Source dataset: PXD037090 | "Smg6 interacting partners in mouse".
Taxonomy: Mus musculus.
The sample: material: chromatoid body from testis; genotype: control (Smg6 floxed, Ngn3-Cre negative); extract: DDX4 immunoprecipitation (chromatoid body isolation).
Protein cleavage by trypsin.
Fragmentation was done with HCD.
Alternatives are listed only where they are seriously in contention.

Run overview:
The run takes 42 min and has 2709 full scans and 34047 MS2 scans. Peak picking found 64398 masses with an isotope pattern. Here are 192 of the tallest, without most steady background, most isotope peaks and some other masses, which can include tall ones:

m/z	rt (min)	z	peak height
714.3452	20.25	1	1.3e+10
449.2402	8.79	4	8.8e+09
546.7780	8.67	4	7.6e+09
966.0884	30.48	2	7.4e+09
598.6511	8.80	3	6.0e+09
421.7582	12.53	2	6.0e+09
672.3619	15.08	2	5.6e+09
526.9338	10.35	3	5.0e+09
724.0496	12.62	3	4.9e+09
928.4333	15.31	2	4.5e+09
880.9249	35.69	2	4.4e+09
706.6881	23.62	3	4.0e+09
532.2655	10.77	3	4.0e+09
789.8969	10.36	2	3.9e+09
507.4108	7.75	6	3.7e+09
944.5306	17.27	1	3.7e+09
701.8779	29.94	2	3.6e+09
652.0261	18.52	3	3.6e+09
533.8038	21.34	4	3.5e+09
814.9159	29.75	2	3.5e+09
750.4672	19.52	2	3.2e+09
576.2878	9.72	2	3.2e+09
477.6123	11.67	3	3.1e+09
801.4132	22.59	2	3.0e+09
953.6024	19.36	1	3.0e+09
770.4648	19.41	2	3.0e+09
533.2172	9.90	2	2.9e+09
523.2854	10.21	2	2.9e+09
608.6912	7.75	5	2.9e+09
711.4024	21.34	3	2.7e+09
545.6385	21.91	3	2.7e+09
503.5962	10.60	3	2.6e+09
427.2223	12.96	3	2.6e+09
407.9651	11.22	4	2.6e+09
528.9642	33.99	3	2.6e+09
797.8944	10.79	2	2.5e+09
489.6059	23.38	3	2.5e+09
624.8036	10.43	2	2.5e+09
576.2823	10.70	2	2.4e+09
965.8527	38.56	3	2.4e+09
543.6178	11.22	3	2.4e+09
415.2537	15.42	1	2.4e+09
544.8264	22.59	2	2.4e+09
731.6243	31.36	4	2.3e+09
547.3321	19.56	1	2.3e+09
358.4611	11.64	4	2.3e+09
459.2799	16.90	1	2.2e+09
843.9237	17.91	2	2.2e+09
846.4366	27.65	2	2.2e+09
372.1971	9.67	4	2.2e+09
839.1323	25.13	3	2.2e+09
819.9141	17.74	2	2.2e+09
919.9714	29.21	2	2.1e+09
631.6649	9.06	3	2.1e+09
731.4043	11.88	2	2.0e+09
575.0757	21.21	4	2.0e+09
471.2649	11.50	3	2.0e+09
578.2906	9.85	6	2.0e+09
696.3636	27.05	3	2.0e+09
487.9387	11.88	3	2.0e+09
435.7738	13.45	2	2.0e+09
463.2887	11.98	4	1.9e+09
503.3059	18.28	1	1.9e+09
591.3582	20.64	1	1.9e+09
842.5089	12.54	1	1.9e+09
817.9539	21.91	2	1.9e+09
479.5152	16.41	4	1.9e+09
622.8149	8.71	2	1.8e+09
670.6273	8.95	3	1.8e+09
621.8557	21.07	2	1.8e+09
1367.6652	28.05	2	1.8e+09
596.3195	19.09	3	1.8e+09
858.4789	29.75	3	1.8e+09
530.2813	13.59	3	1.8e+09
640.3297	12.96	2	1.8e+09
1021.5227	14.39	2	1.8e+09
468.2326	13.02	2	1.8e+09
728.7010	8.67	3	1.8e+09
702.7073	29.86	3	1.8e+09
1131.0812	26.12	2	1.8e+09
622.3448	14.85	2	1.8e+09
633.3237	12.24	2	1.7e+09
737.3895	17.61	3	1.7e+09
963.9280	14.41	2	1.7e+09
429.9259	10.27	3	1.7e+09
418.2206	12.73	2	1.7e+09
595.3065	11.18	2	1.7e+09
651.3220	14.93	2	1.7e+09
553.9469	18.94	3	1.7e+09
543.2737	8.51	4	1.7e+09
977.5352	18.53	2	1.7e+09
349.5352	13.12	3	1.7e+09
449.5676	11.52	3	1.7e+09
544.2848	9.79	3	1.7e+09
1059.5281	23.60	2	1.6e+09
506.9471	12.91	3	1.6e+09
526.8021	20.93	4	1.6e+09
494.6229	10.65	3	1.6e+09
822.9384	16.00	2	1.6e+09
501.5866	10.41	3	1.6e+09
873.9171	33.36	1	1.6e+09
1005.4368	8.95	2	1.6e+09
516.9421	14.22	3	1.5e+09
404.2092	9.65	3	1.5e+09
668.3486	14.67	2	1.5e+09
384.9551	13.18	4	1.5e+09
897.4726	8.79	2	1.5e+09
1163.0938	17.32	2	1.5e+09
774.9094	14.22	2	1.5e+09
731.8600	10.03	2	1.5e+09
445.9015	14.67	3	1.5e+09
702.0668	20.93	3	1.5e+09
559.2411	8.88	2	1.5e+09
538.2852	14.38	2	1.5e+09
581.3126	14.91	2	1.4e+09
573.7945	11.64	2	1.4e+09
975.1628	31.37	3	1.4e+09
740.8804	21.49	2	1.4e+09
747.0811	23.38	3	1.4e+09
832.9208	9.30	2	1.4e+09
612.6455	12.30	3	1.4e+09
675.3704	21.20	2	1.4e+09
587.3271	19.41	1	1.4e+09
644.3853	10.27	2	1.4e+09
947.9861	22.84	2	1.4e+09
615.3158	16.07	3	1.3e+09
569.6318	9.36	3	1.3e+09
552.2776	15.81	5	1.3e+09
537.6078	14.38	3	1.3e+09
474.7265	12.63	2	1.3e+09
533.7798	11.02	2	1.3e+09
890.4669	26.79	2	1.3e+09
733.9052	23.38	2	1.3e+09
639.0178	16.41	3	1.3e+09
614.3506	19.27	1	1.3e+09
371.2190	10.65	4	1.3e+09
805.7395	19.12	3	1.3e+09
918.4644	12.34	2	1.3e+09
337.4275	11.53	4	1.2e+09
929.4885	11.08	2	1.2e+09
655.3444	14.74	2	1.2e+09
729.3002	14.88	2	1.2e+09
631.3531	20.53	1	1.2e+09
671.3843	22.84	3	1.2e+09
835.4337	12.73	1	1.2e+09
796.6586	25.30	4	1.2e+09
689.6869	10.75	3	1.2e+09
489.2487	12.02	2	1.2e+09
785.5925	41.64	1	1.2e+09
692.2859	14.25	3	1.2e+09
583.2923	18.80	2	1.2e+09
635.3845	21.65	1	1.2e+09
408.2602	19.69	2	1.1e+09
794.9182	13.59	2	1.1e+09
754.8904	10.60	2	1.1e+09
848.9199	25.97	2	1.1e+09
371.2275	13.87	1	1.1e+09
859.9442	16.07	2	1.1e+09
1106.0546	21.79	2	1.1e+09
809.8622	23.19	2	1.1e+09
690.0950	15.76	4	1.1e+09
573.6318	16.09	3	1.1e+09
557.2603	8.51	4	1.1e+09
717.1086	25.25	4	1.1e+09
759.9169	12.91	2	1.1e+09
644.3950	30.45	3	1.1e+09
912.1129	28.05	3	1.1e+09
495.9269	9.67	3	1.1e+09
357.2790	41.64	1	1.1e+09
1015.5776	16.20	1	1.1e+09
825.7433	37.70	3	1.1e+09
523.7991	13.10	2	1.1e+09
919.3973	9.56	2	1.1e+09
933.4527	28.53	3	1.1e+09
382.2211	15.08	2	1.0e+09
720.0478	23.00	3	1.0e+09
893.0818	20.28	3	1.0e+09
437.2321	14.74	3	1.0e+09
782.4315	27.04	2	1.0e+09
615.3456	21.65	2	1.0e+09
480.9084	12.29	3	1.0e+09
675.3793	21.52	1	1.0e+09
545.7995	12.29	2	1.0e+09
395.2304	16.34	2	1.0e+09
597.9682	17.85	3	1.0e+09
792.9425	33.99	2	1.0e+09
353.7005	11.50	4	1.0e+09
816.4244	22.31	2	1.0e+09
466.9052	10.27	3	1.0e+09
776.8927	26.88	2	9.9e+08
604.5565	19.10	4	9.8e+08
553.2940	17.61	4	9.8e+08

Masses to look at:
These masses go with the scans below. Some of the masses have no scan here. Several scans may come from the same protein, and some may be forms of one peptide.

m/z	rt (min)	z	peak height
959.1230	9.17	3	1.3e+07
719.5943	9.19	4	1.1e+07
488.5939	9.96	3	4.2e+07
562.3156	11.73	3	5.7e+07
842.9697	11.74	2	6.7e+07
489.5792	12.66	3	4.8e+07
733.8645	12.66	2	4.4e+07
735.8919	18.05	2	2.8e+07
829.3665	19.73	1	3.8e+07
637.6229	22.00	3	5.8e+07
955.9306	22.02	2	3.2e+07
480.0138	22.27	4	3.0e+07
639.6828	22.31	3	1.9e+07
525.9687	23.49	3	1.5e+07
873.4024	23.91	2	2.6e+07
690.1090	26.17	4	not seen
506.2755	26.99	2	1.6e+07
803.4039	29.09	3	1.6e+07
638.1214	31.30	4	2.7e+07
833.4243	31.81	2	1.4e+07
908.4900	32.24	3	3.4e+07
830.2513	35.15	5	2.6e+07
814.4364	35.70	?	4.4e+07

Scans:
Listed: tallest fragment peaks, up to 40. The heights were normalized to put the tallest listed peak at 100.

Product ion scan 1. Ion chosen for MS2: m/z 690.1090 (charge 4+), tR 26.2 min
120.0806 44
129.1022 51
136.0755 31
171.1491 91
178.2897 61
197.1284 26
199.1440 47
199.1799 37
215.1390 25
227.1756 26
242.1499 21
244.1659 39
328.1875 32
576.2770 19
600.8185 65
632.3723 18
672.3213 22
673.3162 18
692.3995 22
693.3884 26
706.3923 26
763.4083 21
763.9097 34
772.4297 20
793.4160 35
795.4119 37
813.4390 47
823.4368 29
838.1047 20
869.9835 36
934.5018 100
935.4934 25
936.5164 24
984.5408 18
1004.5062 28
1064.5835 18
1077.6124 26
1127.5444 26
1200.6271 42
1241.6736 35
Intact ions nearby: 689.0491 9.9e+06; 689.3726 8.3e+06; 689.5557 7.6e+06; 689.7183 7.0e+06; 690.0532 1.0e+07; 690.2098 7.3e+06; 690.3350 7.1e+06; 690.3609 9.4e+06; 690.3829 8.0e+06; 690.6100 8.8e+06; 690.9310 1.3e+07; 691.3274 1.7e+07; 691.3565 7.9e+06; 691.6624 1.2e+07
Peptide candidates:
#1 KFVTYSSGEQLFGLPVTDYEVLHK | 60%
#2 none of these | 40%
Peak assignments: immonium F = 120.0806 | y1-H2O = 129.1022 | immonium Y = 136.0755 | y10 2+ = 600.8185 | b7-H2O = 795.4119 | y16-H2O 2+ = 935.4934 | y8 = 1004.5062 | b10 = 1127.5444 | y10 = 1200.6271

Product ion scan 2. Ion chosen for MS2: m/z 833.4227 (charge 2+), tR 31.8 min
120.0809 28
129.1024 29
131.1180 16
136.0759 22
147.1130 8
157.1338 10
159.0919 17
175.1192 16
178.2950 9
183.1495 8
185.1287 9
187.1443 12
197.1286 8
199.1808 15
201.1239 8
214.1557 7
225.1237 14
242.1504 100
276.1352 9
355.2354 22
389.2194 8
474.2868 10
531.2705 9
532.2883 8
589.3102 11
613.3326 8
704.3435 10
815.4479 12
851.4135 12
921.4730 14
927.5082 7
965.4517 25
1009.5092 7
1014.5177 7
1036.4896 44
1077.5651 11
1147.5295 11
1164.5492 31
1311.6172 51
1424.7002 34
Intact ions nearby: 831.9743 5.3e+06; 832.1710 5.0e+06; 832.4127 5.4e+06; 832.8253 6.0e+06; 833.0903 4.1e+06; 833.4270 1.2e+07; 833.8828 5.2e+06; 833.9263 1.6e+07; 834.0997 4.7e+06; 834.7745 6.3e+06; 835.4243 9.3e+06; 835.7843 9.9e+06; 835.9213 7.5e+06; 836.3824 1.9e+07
Peptide candidates:
#1 LQIFQANFDDLWR | 99%
Peak assignments: immonium F = 120.0809 | immonium W = 159.0919 | y1 = 175.1192 | a2 = 214.1557 | b2-NH3 = 225.1237 | b2 = 242.1504 | FQ internal = 276.1352 | b3 = 355.2354 | QIF internal = 389.2194 | y3 = 474.2868 | y4 = 589.3102 | b5-NH3 = 613.3326 | y5 = 704.3435 | b7 = 815.4479 | y6 = 851.4135 | y7 = 965.4517 | y8 = 1036.4896 | y9-NH3 = 1147.5295 | y9 = 1164.5492 | y10 = 1311.6172 | y11 = 1424.7002

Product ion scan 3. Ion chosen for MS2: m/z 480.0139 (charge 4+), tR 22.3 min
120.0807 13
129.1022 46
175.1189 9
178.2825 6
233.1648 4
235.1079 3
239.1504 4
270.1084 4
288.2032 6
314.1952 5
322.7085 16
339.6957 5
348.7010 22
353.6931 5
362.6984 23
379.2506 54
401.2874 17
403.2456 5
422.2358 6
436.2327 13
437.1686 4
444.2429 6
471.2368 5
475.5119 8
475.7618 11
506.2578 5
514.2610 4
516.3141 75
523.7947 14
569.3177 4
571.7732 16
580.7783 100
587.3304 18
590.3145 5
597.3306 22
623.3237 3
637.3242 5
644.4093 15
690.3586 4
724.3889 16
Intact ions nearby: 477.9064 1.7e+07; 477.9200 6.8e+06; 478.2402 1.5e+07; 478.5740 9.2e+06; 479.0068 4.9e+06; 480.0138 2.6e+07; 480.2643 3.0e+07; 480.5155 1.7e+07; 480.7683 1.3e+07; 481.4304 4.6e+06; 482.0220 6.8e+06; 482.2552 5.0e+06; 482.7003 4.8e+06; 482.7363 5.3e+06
Peptide candidates:
#1 VRFPSHFSSDLKDLLR | 99%
Peak assignments: b2-NH3 2+ = 120.0807 | y1 = 175.1189 | FS internal = 235.1079 | b2-NH3 = 239.1504 | y2 = 288.2032 | y5-NH3 2+ = 314.1952 | y5 2+ = 322.7085 | b6-H2O 2+ = 353.6931 | b6 2+ = 362.6984 | y6 2+ = 379.2506 | y3 = 401.2874 | b3 = 403.2456 | b7 2+ = 436.2327 | FSSD internal = 437.1686 | y11 3+ = 444.2429 | b8-NH3 2+ = 471.2368 | precursor-H2O 4+ = 475.5119 | precursor-NH3 4+ = 475.7618 | b13 3+ = 506.2578 | b9-H2O 2+ = 514.2610 | y4 = 516.3141 | y9 2+ = 523.7947 | b5-H2O = 569.3177 | b10-H2O 2+ = 571.7732 | b10 2+ = 580.7783 | b5 = 587.3304 | y10 2+ = 597.3306 | b11 2+ = 637.3242 | y5 = 644.4093 | b6 = 724.3889

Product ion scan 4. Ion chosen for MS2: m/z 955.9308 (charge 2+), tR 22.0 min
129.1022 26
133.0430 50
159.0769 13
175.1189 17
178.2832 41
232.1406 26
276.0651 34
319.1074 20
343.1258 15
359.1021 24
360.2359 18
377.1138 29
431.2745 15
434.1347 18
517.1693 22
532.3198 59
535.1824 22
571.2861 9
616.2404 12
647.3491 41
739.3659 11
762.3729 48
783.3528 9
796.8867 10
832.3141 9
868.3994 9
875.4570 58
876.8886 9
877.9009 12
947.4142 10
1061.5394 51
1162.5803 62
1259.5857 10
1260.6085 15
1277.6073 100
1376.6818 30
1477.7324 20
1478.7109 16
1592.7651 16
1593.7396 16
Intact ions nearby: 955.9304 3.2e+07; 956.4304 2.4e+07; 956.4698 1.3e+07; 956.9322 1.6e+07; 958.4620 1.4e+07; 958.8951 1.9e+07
Peptide candidates:
#1 SAC[+57.0215]DTVDTWLDDTAKGR | 99%
Peak assignments: immonium C(cam) = 133.0430 | b2 = 159.0769 | y1 = 175.1189 | y2 = 232.1406 | C[+57.0215]D internal = 276.0651 | b3 = 319.1074 | C[+57.0215]DT-H2O internal = 359.1021 | y3 = 360.2359 | C[+57.0215]DT internal = 377.1138 | y4 = 431.2745 | b4 = 434.1347 | b5-H2O = 517.1693 | y5 = 532.3198 | b5 = 535.1824 | b6-H2O = 616.2404 | y6 = 647.3491 | y13 2+ = 739.3659 | y7 = 762.3729 | y14 2+ = 796.8867 | b8-H2O = 832.3141 | y8 = 875.4570 | y15 2+ = 876.8886 | precursor-NH3 2+ = 947.4142 | y9 = 1061.5394 | y10 = 1162.5803 | y11 = 1277.6073 | y12 = 1376.6818 | y13 = 1477.7324 | y14 = 1592.7651

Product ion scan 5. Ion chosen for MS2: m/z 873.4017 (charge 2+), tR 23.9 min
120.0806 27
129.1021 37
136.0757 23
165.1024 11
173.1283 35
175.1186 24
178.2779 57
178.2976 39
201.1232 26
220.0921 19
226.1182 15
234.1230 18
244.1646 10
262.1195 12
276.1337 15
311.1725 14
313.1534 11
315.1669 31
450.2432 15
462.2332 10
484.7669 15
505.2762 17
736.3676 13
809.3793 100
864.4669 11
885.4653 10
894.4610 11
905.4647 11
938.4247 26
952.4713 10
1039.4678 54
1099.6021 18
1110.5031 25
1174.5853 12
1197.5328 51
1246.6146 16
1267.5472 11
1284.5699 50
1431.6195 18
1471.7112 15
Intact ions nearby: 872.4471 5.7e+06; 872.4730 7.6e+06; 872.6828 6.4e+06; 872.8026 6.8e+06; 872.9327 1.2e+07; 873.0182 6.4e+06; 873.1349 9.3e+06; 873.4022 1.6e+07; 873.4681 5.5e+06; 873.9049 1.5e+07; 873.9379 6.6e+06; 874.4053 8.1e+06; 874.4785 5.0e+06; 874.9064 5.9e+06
Peptide candidates:
#1 SLNFSSATEPMMFQR | 99%
Peak assignments: immonium F = 120.0806 | a2 = 173.1283 | y1 = 175.1186 | b2 = 201.1232 | NF-CO internal = 234.1230 | NF internal = 262.1195 | FQ internal = 276.1337 | b3 = 315.1669 | y3 = 450.2432 | b4 = 462.2332 | y6 = 809.3793 | y7 = 938.4247 | y8 = 1039.4678 | y9 = 1110.5031 | y10 = 1197.5328 | y11-NH3 = 1267.5472 | y11 = 1284.5699

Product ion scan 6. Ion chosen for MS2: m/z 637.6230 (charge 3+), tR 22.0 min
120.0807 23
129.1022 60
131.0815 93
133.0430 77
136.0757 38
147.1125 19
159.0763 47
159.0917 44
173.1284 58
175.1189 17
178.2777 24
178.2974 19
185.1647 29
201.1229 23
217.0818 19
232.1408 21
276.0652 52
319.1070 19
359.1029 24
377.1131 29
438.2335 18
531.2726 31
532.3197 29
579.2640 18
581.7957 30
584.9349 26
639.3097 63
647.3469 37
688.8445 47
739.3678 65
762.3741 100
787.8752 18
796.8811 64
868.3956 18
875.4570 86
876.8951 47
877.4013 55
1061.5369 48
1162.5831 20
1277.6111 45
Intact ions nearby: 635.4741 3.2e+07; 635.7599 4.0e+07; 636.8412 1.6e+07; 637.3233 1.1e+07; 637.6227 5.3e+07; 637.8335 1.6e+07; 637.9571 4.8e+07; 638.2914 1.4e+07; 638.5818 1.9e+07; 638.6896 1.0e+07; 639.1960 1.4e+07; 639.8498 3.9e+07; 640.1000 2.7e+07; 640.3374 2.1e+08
The same neutral mass as scan 4, in a different charge state and at about the same time. Recurring here: that scan's y7, y8, y9, y10, y11, y13 2+, y14 2+ and y15 2+.
Peptide candidates:
#1 SAC[+57.0215]DTVDTWLDDTAKGR | 99%
Peak assignments: a2 = 131.0815 | immonium C(cam) = 133.0430 | b2 = 159.0763 | immonium W = 159.0917 | TV-CO internal = 173.1284 | y1 = 175.1189 | TV internal = 201.1229 | DT internal = 217.0818 | y2 = 232.1408 | C[+57.0215]D internal = 276.0652 | b3 = 319.1070 | C[+57.0215]DT-H2O internal = 359.1029 | C[+57.0215]DT internal = 377.1131 | y8 2+ = 438.2335 | y9 2+ = 531.2726 | y5 = 532.3197 | y10 2+ = 581.7957 | y15 3+ = 584.9349 | y11 2+ = 639.3097 | y6 = 647.3469 | y12 2+ = 688.8445 | y13 2+ = 739.3678 | y7 = 762.3741 | y14-H2O 2+ = 787.8752 | y14 2+ = 796.8811 | y8 = 875.4570 | y15 2+ = 876.8951 | y15 2+ 13C = 877.4013 | y9 = 1061.5369 | y10 = 1162.5831 | y11 = 1277.6111

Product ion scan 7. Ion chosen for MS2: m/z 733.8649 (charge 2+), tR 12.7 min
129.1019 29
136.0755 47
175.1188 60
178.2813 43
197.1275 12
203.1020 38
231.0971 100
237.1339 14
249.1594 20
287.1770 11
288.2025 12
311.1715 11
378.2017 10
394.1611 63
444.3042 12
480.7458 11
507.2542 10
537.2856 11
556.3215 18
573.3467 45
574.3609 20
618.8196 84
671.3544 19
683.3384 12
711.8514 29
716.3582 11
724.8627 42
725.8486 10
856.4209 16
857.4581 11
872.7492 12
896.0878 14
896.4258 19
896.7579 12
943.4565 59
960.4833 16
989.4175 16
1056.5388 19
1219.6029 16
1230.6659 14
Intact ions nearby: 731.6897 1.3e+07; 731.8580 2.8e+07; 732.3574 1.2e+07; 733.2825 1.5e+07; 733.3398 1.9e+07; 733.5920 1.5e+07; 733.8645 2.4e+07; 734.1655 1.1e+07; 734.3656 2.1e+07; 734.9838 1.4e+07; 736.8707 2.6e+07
Peptide candidates:
#1 TEYLSNADERLR | 99%
Peak assignments: immonium Y = 136.0755 | y1 = 175.1188 | a2 = 203.1020 | b2 = 231.0971 | y2 = 288.2025 | b3 = 394.1611 | y3 = 444.3042 | y8 2+ = 480.7458 | y9 2+ = 537.2856 | y4-NH3 = 556.3215 | y4 = 573.3467 | y10 2+ = 618.8196 | y11 2+ = 683.3384 | precursor-H2O 2+ = 724.8627 | y7-NH3 = 856.4209 | y8-NH3 = 943.4565 | y8 = 960.4833 | y9-NH3 = 1056.5388 | y10-NH3 = 1219.6029

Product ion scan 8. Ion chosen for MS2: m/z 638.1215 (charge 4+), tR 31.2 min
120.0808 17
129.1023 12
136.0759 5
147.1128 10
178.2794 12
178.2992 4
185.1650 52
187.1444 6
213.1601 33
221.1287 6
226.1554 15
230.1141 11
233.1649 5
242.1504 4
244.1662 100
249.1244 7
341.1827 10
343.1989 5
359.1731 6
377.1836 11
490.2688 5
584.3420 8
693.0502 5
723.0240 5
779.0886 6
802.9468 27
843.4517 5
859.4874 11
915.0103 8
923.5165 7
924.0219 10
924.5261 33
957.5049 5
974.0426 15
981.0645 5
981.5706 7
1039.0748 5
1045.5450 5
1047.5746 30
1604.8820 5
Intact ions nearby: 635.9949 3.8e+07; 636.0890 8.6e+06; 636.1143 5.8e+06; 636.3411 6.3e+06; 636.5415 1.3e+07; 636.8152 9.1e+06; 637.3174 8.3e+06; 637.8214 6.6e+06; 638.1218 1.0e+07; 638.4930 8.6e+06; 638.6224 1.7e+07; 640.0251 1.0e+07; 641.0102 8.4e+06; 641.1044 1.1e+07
Peptide candidates:
#1 VLFTQLPVLHIFAINSTAPKDPK | 90%
Peak assignments: immonium F = 120.0808 | y1-H2O = 129.1023 | y1 = 147.1128 | a2 = 185.1650 | b2 = 213.1601 | FT-CO internal = 221.1287 | y2-H2O = 226.1554 | TQ internal = 230.1141 | QL internal = 242.1504 | y2 = 244.1662 | FT internal = 249.1244 | y3-H2O = 341.1827 | TQL internal = 343.1989 | FTQ-H2O internal = 359.1731 | FTQ internal = 377.1836 | LFTQ internal = 490.2688 | y5 = 584.3420 | y8 = 843.4517 | y17 2+ = 924.5261 | y9 = 957.5049 | y18 2+ = 981.0645 | y18 2+ 13C = 981.5706

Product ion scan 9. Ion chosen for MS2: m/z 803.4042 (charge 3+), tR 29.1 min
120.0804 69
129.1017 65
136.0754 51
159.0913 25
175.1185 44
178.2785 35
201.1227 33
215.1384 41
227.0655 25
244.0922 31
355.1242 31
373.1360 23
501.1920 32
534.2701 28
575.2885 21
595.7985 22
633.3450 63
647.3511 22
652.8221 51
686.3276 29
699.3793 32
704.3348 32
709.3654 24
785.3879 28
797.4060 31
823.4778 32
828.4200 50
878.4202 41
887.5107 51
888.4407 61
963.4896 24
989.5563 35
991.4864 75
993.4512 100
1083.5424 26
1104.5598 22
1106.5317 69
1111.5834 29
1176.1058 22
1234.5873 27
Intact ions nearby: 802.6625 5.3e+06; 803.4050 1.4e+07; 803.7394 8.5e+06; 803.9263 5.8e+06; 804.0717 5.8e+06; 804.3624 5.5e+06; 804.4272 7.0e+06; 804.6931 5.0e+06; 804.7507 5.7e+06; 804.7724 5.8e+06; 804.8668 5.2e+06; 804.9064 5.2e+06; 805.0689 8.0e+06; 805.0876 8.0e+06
Peptide candidates:
#1 ELPRHPPTFDNLYEYFITR | 90%
Peak assignments: immonium F = 120.0804 | immonium Y = 136.0754 | y1 = 175.1185 | a2 = 215.1384 | b10 2+ = 595.7985 | b5 = 633.3450 | b11 2+ = 652.8221 | y5 = 699.3793 | b12 2+ = 709.3654 | precursor-H2O 3+ = 797.4060 | y6 = 828.4200 | y14 2+ = 888.4407 | y7 = 991.4864 | y17 2+ = 1083.5424 | y8 = 1104.5598

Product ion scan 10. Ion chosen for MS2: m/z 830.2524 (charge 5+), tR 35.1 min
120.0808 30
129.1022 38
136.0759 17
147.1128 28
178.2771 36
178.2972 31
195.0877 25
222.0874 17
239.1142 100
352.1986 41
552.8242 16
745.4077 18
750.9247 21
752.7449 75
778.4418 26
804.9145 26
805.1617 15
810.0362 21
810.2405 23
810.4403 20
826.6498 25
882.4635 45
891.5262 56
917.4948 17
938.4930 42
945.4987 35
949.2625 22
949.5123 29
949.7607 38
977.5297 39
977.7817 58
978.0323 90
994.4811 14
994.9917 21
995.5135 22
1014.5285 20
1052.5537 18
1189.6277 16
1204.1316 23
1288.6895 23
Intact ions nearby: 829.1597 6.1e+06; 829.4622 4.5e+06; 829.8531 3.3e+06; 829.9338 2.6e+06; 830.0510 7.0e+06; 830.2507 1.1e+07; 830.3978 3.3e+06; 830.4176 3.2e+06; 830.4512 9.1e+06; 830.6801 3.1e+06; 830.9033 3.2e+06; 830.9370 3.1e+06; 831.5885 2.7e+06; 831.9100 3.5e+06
Peptide candidates:
#1 THLEDSLSLGRPLLIEDIREELDPALDNVLEKNFIK picked at isotope +2 | 90%
Peak assignments: immonium F = 120.0808 | y1-H2O = 129.1022 | y1 = 147.1128 | b2 = 239.1142 | b3 = 352.1986 | y9 2+ = 552.8242 | y13 2+ = 750.9247 | y19 3+ = 752.7449 | y6 = 778.4418 | b23 3+ = 882.4635 | y7 = 891.5262 | b25 3+ = 938.4930 | b17 2+ = 945.4987 | b27 3+ = 1014.5285 | b28 3+ = 1052.5537

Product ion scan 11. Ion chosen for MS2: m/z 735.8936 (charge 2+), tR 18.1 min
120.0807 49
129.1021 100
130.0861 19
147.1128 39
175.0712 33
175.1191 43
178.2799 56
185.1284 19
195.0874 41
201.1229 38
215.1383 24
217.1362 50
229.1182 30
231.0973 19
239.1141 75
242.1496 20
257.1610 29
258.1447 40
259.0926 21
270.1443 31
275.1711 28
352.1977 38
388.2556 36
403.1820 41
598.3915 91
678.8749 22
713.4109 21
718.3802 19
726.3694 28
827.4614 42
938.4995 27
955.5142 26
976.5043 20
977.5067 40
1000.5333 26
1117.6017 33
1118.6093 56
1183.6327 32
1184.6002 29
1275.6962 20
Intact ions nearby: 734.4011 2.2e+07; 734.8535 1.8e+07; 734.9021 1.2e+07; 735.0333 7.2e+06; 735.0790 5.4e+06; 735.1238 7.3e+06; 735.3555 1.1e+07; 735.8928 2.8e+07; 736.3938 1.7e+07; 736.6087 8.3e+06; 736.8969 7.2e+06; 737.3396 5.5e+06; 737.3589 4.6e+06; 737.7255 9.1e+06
Peptide candidates:
#1 SSIDLQNDPIIQK | 99%
Peak assignments: y1-H2O = 129.1021 | y1-NH3 = 130.0861 | y1 = 147.1128 | b2 = 175.0712 | y2-H2O = 257.1610 | y2-NH3 = 258.1447 | b3-H2O = 270.1443 | y2 = 275.1711 | y3 = 388.2556 | b4 = 403.1820 | y5 = 598.3915 | y7 = 827.4614 | y8-NH3 = 938.4995 | y8 = 955.5142 | y10 = 1183.6327

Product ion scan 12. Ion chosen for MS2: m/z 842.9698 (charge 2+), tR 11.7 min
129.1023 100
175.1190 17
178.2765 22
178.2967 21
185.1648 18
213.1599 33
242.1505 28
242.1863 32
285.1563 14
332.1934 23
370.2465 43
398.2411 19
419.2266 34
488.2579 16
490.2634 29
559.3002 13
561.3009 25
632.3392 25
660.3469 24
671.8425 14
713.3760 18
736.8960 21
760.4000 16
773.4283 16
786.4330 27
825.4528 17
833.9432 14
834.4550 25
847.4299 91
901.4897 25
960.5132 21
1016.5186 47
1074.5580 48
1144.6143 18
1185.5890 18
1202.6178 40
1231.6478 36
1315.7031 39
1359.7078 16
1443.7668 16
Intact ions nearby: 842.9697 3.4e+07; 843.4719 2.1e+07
Peptide candidates:
#1 IKQLQNISQAAASGGAK | 99%
Peak assignments: y1-H2O = 129.1023 | QL internal = 242.1505 | b2 = 242.1863 | y4 = 332.1934 | b3 = 370.2465 | y5 = 419.2266 | y6 = 490.2634 | y7 = 561.3009 | y8 = 632.3392 | y15-H2O 2+ = 713.3760 | y9 = 760.4000 | y16 2+ = 786.4330 | precursor-NH3 2+ = 834.4550 | y10 = 847.4299 | y11 = 960.5132 | y12 = 1074.5580 | y13-NH3 = 1185.5890 | y13 = 1202.6178 | y14 = 1315.7031 | y15 = 1443.7668

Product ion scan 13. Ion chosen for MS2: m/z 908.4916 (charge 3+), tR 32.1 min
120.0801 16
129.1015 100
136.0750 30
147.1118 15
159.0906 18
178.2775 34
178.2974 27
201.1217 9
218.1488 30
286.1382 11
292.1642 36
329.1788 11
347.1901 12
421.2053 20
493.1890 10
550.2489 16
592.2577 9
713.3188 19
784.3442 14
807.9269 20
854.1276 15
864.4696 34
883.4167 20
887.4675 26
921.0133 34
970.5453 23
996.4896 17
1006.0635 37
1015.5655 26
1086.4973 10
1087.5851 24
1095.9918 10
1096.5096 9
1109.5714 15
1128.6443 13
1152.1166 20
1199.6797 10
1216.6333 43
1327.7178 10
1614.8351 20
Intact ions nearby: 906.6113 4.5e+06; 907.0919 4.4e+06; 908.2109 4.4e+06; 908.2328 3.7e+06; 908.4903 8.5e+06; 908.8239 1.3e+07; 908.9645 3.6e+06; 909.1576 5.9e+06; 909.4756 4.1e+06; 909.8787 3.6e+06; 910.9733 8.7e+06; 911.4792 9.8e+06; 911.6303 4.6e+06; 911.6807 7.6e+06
Peptide candidates:
#1 YKEEYAVLISEAQAIKADLAAVEAK | 99%
Peak assignments: y1-H2O = 129.1015 | immonium Y = 136.0750 | y1 = 147.1118 | y2-NH3 = 201.1217 | y2 = 218.1488 | b2 = 292.1642 | y3-H2O = 329.1788 | y3 = 347.1901 | b3 = 421.2053 | EEYA internal = 493.1890 | b4 = 550.2489 | b5 = 713.3188 | b6 = 784.3442 | y16 2+ = 807.9269 | y24 3+ = 854.1276 | y17 2+ = 864.4696 | b7 = 883.4167 | y9 = 887.4675 | y18 2+ = 921.0133 | y19 2+ = 970.5453 | b8 = 996.4896 | y20 2+ = 1006.0635 | y10 = 1015.5655 | y21 2+ = 1087.5851 | b9 = 1109.5714 | y11 = 1128.6443 | y22 2+ = 1152.1166 | y12 = 1199.6797 | y23 2+ = 1216.6333 | y13 = 1327.7178 | y16 = 1614.8351

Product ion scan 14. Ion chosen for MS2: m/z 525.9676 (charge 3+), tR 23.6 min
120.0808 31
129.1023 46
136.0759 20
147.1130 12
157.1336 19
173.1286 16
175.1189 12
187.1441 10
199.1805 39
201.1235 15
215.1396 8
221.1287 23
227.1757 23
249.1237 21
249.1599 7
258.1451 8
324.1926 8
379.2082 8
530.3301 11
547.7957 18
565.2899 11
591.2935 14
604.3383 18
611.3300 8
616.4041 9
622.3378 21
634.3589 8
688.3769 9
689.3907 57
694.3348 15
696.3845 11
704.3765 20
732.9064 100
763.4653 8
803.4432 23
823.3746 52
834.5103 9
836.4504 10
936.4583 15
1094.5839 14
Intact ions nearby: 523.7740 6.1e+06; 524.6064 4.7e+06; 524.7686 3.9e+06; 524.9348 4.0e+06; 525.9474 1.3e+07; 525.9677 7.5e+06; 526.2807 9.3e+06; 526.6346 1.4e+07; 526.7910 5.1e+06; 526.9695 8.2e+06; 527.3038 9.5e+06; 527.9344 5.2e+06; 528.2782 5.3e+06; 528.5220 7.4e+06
Peptide candidates:
#1 ALKDWQAFLDLKK | 90%
Peak assignments: immonium F = 120.0808 | y1-H2O = 129.1023 | y1 = 147.1130 | a2 = 157.1336 | y5 = 616.4041 | y11 2+ = 696.3845 | y6 = 763.4653 | y7 = 834.5103

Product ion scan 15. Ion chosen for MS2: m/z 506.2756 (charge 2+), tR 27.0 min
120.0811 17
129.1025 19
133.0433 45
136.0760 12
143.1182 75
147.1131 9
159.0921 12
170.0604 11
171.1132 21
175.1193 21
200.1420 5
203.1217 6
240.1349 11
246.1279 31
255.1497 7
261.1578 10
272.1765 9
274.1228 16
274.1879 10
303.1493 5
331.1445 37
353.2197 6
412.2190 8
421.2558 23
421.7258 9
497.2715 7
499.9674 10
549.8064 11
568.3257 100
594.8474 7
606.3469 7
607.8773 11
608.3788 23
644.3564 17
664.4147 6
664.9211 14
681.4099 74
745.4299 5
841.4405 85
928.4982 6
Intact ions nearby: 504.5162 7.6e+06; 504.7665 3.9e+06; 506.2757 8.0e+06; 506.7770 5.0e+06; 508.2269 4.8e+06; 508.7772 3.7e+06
Peptide candidates:
#1 GLC[+57.0215]LFFVR | 99%
Peak assignments: immonium F = 120.0811 | immonium C(cam) = 133.0433 | a2 = 143.1182 | b2 = 171.1132 | y1 = 175.1193 | LC[+57.0215]-CO internal = 246.1279 | LF internal = 261.1578 | LC[+57.0215] internal = 274.1228 | y2 = 274.1879 | a3 = 303.1493 | b3 = 331.1445 | y3 = 421.2558 | precursor-H2O 2+ = 497.2715 | y4 = 568.3257 | y5 = 681.4099 | y6 = 841.4405

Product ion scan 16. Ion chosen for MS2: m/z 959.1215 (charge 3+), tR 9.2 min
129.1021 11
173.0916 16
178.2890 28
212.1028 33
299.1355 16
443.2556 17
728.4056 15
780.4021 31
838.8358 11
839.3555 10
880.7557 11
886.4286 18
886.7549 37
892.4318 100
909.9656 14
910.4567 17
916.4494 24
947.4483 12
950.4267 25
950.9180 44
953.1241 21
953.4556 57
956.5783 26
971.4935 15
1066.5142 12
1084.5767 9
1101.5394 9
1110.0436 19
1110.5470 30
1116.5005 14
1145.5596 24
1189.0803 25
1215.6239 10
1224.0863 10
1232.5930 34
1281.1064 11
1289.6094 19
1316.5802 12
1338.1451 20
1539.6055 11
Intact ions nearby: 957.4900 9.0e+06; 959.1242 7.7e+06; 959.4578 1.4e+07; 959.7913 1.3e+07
Peptide candidates:
#1 EAPNSSASATERDGPPSHIQDREPQAK | 90%
Peak assignments: y1-H2O = 129.1021 | a2 = 173.0916 | PN internal = 212.1028 | PNS internal = 299.1355 | y4 = 443.2556 | y6 = 728.4056 | y14 2+ = 780.4021 | y25 3+ = 892.4318 | precursor-H2O 3+ = 953.1241 | precursor-NH3 3+ = 953.4556 | y8 = 971.4935 | y9 = 1084.5767 | y20-NH3 2+ = 1101.5394 | y20 2+ = 1110.0436 | y20 2+ 13C = 1110.5470 | y21 2+ = 1145.5596 | y22 2+ = 1189.0803 | y23-NH3 2+ = 1224.0863 | y23 2+ = 1232.5930 | y24-NH3 2+ = 1281.1064 | y24 2+ = 1289.6094 | b13 = 1316.5802 | y25 2+ = 1338.1451

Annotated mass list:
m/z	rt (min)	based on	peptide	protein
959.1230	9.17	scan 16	EAPNSSASATERDGPPSHIQDREPQAK	Rexo5
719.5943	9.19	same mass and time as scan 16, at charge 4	EAPNSSASATERDGPPSHIQDREPQAK	Rexo5
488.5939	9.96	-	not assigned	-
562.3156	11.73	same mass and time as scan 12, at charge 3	IKQLQNISQAAASGGAK	Dync1h1
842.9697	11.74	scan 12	IKQLQNISQAAASGGAK	Dync1h1
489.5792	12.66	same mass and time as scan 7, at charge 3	TEYLSNADERLR	Dync1h1
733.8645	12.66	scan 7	TEYLSNADERLR	Dync1h1
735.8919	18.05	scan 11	SSIDLQNDPIIQK	Rexo5
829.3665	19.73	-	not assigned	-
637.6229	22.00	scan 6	SAC[+57.0215]DTVDTWLDDTAKGR	Dync1h1
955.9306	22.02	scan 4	SAC[+57.0215]DTVDTWLDDTAKGR	Dync1h1
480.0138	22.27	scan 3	VRFPSHFSSDLKDLLR	Prkaca (or a close relative)
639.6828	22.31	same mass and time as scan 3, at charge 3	VRFPSHFSSDLKDLLR	Prkaca (or a close relative)
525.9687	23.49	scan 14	ALKDWQAFLDLKK	Dnah8 (or a close relative)
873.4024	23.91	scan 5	SLNFSSATEPMMFQR	Dnah8
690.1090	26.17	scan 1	KFVTYSSGEQLFGLPVTDYEVLHK (uncertain)	Dnah8, if the peptide is right
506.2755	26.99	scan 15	GLC[+57.0215]LFFVR	Dnah8
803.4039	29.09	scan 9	ELPRHPPTFDNLYEYFITR	Dnah8
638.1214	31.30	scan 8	VLFTQLPVLHIFAINSTAPKDPK	Dnah8
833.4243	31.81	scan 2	LQIFQANFDDLWR	Dnah8
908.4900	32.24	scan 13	YKEEYAVLISEAQAIKADLAAVEAK	Dync1h1
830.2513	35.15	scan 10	THLEDSLSLGRPLLIEDIREELDPALDNVLEKNFIK picked at isotope +2	Dnah8
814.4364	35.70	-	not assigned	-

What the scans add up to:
- Scans 2, 5, 8, 9, 10, 14 and 15: 7 peptides of Dynein axonemal heavy chain 8 (Dnah8, Q91XQ0). These scans cover residues 259-266, 1475-1487, 1566-1578, 2723-2737, 3164-3182, 3741-3776 and 4665-4687 of its 4731 residues. 1 of the peptides could also come from a close relative. Scan 1 may belong here too.
- Scans 4, 6, 7, 12 and 13: 4 peptides of Cytoplasmic dynein 1 heavy chain 1 (Dync1h1, Q9JHU4). These scans cover residues 3445-3469, 3548-3559, 4212-4228 and 4484-4500 of its 4644 residues.
- Scans 11 and 16: 2 peptides of RNA exonuclease 5 (Rexo5, D3YW29). These scans cover residues 15-41 and 163-175 of its 759 residues.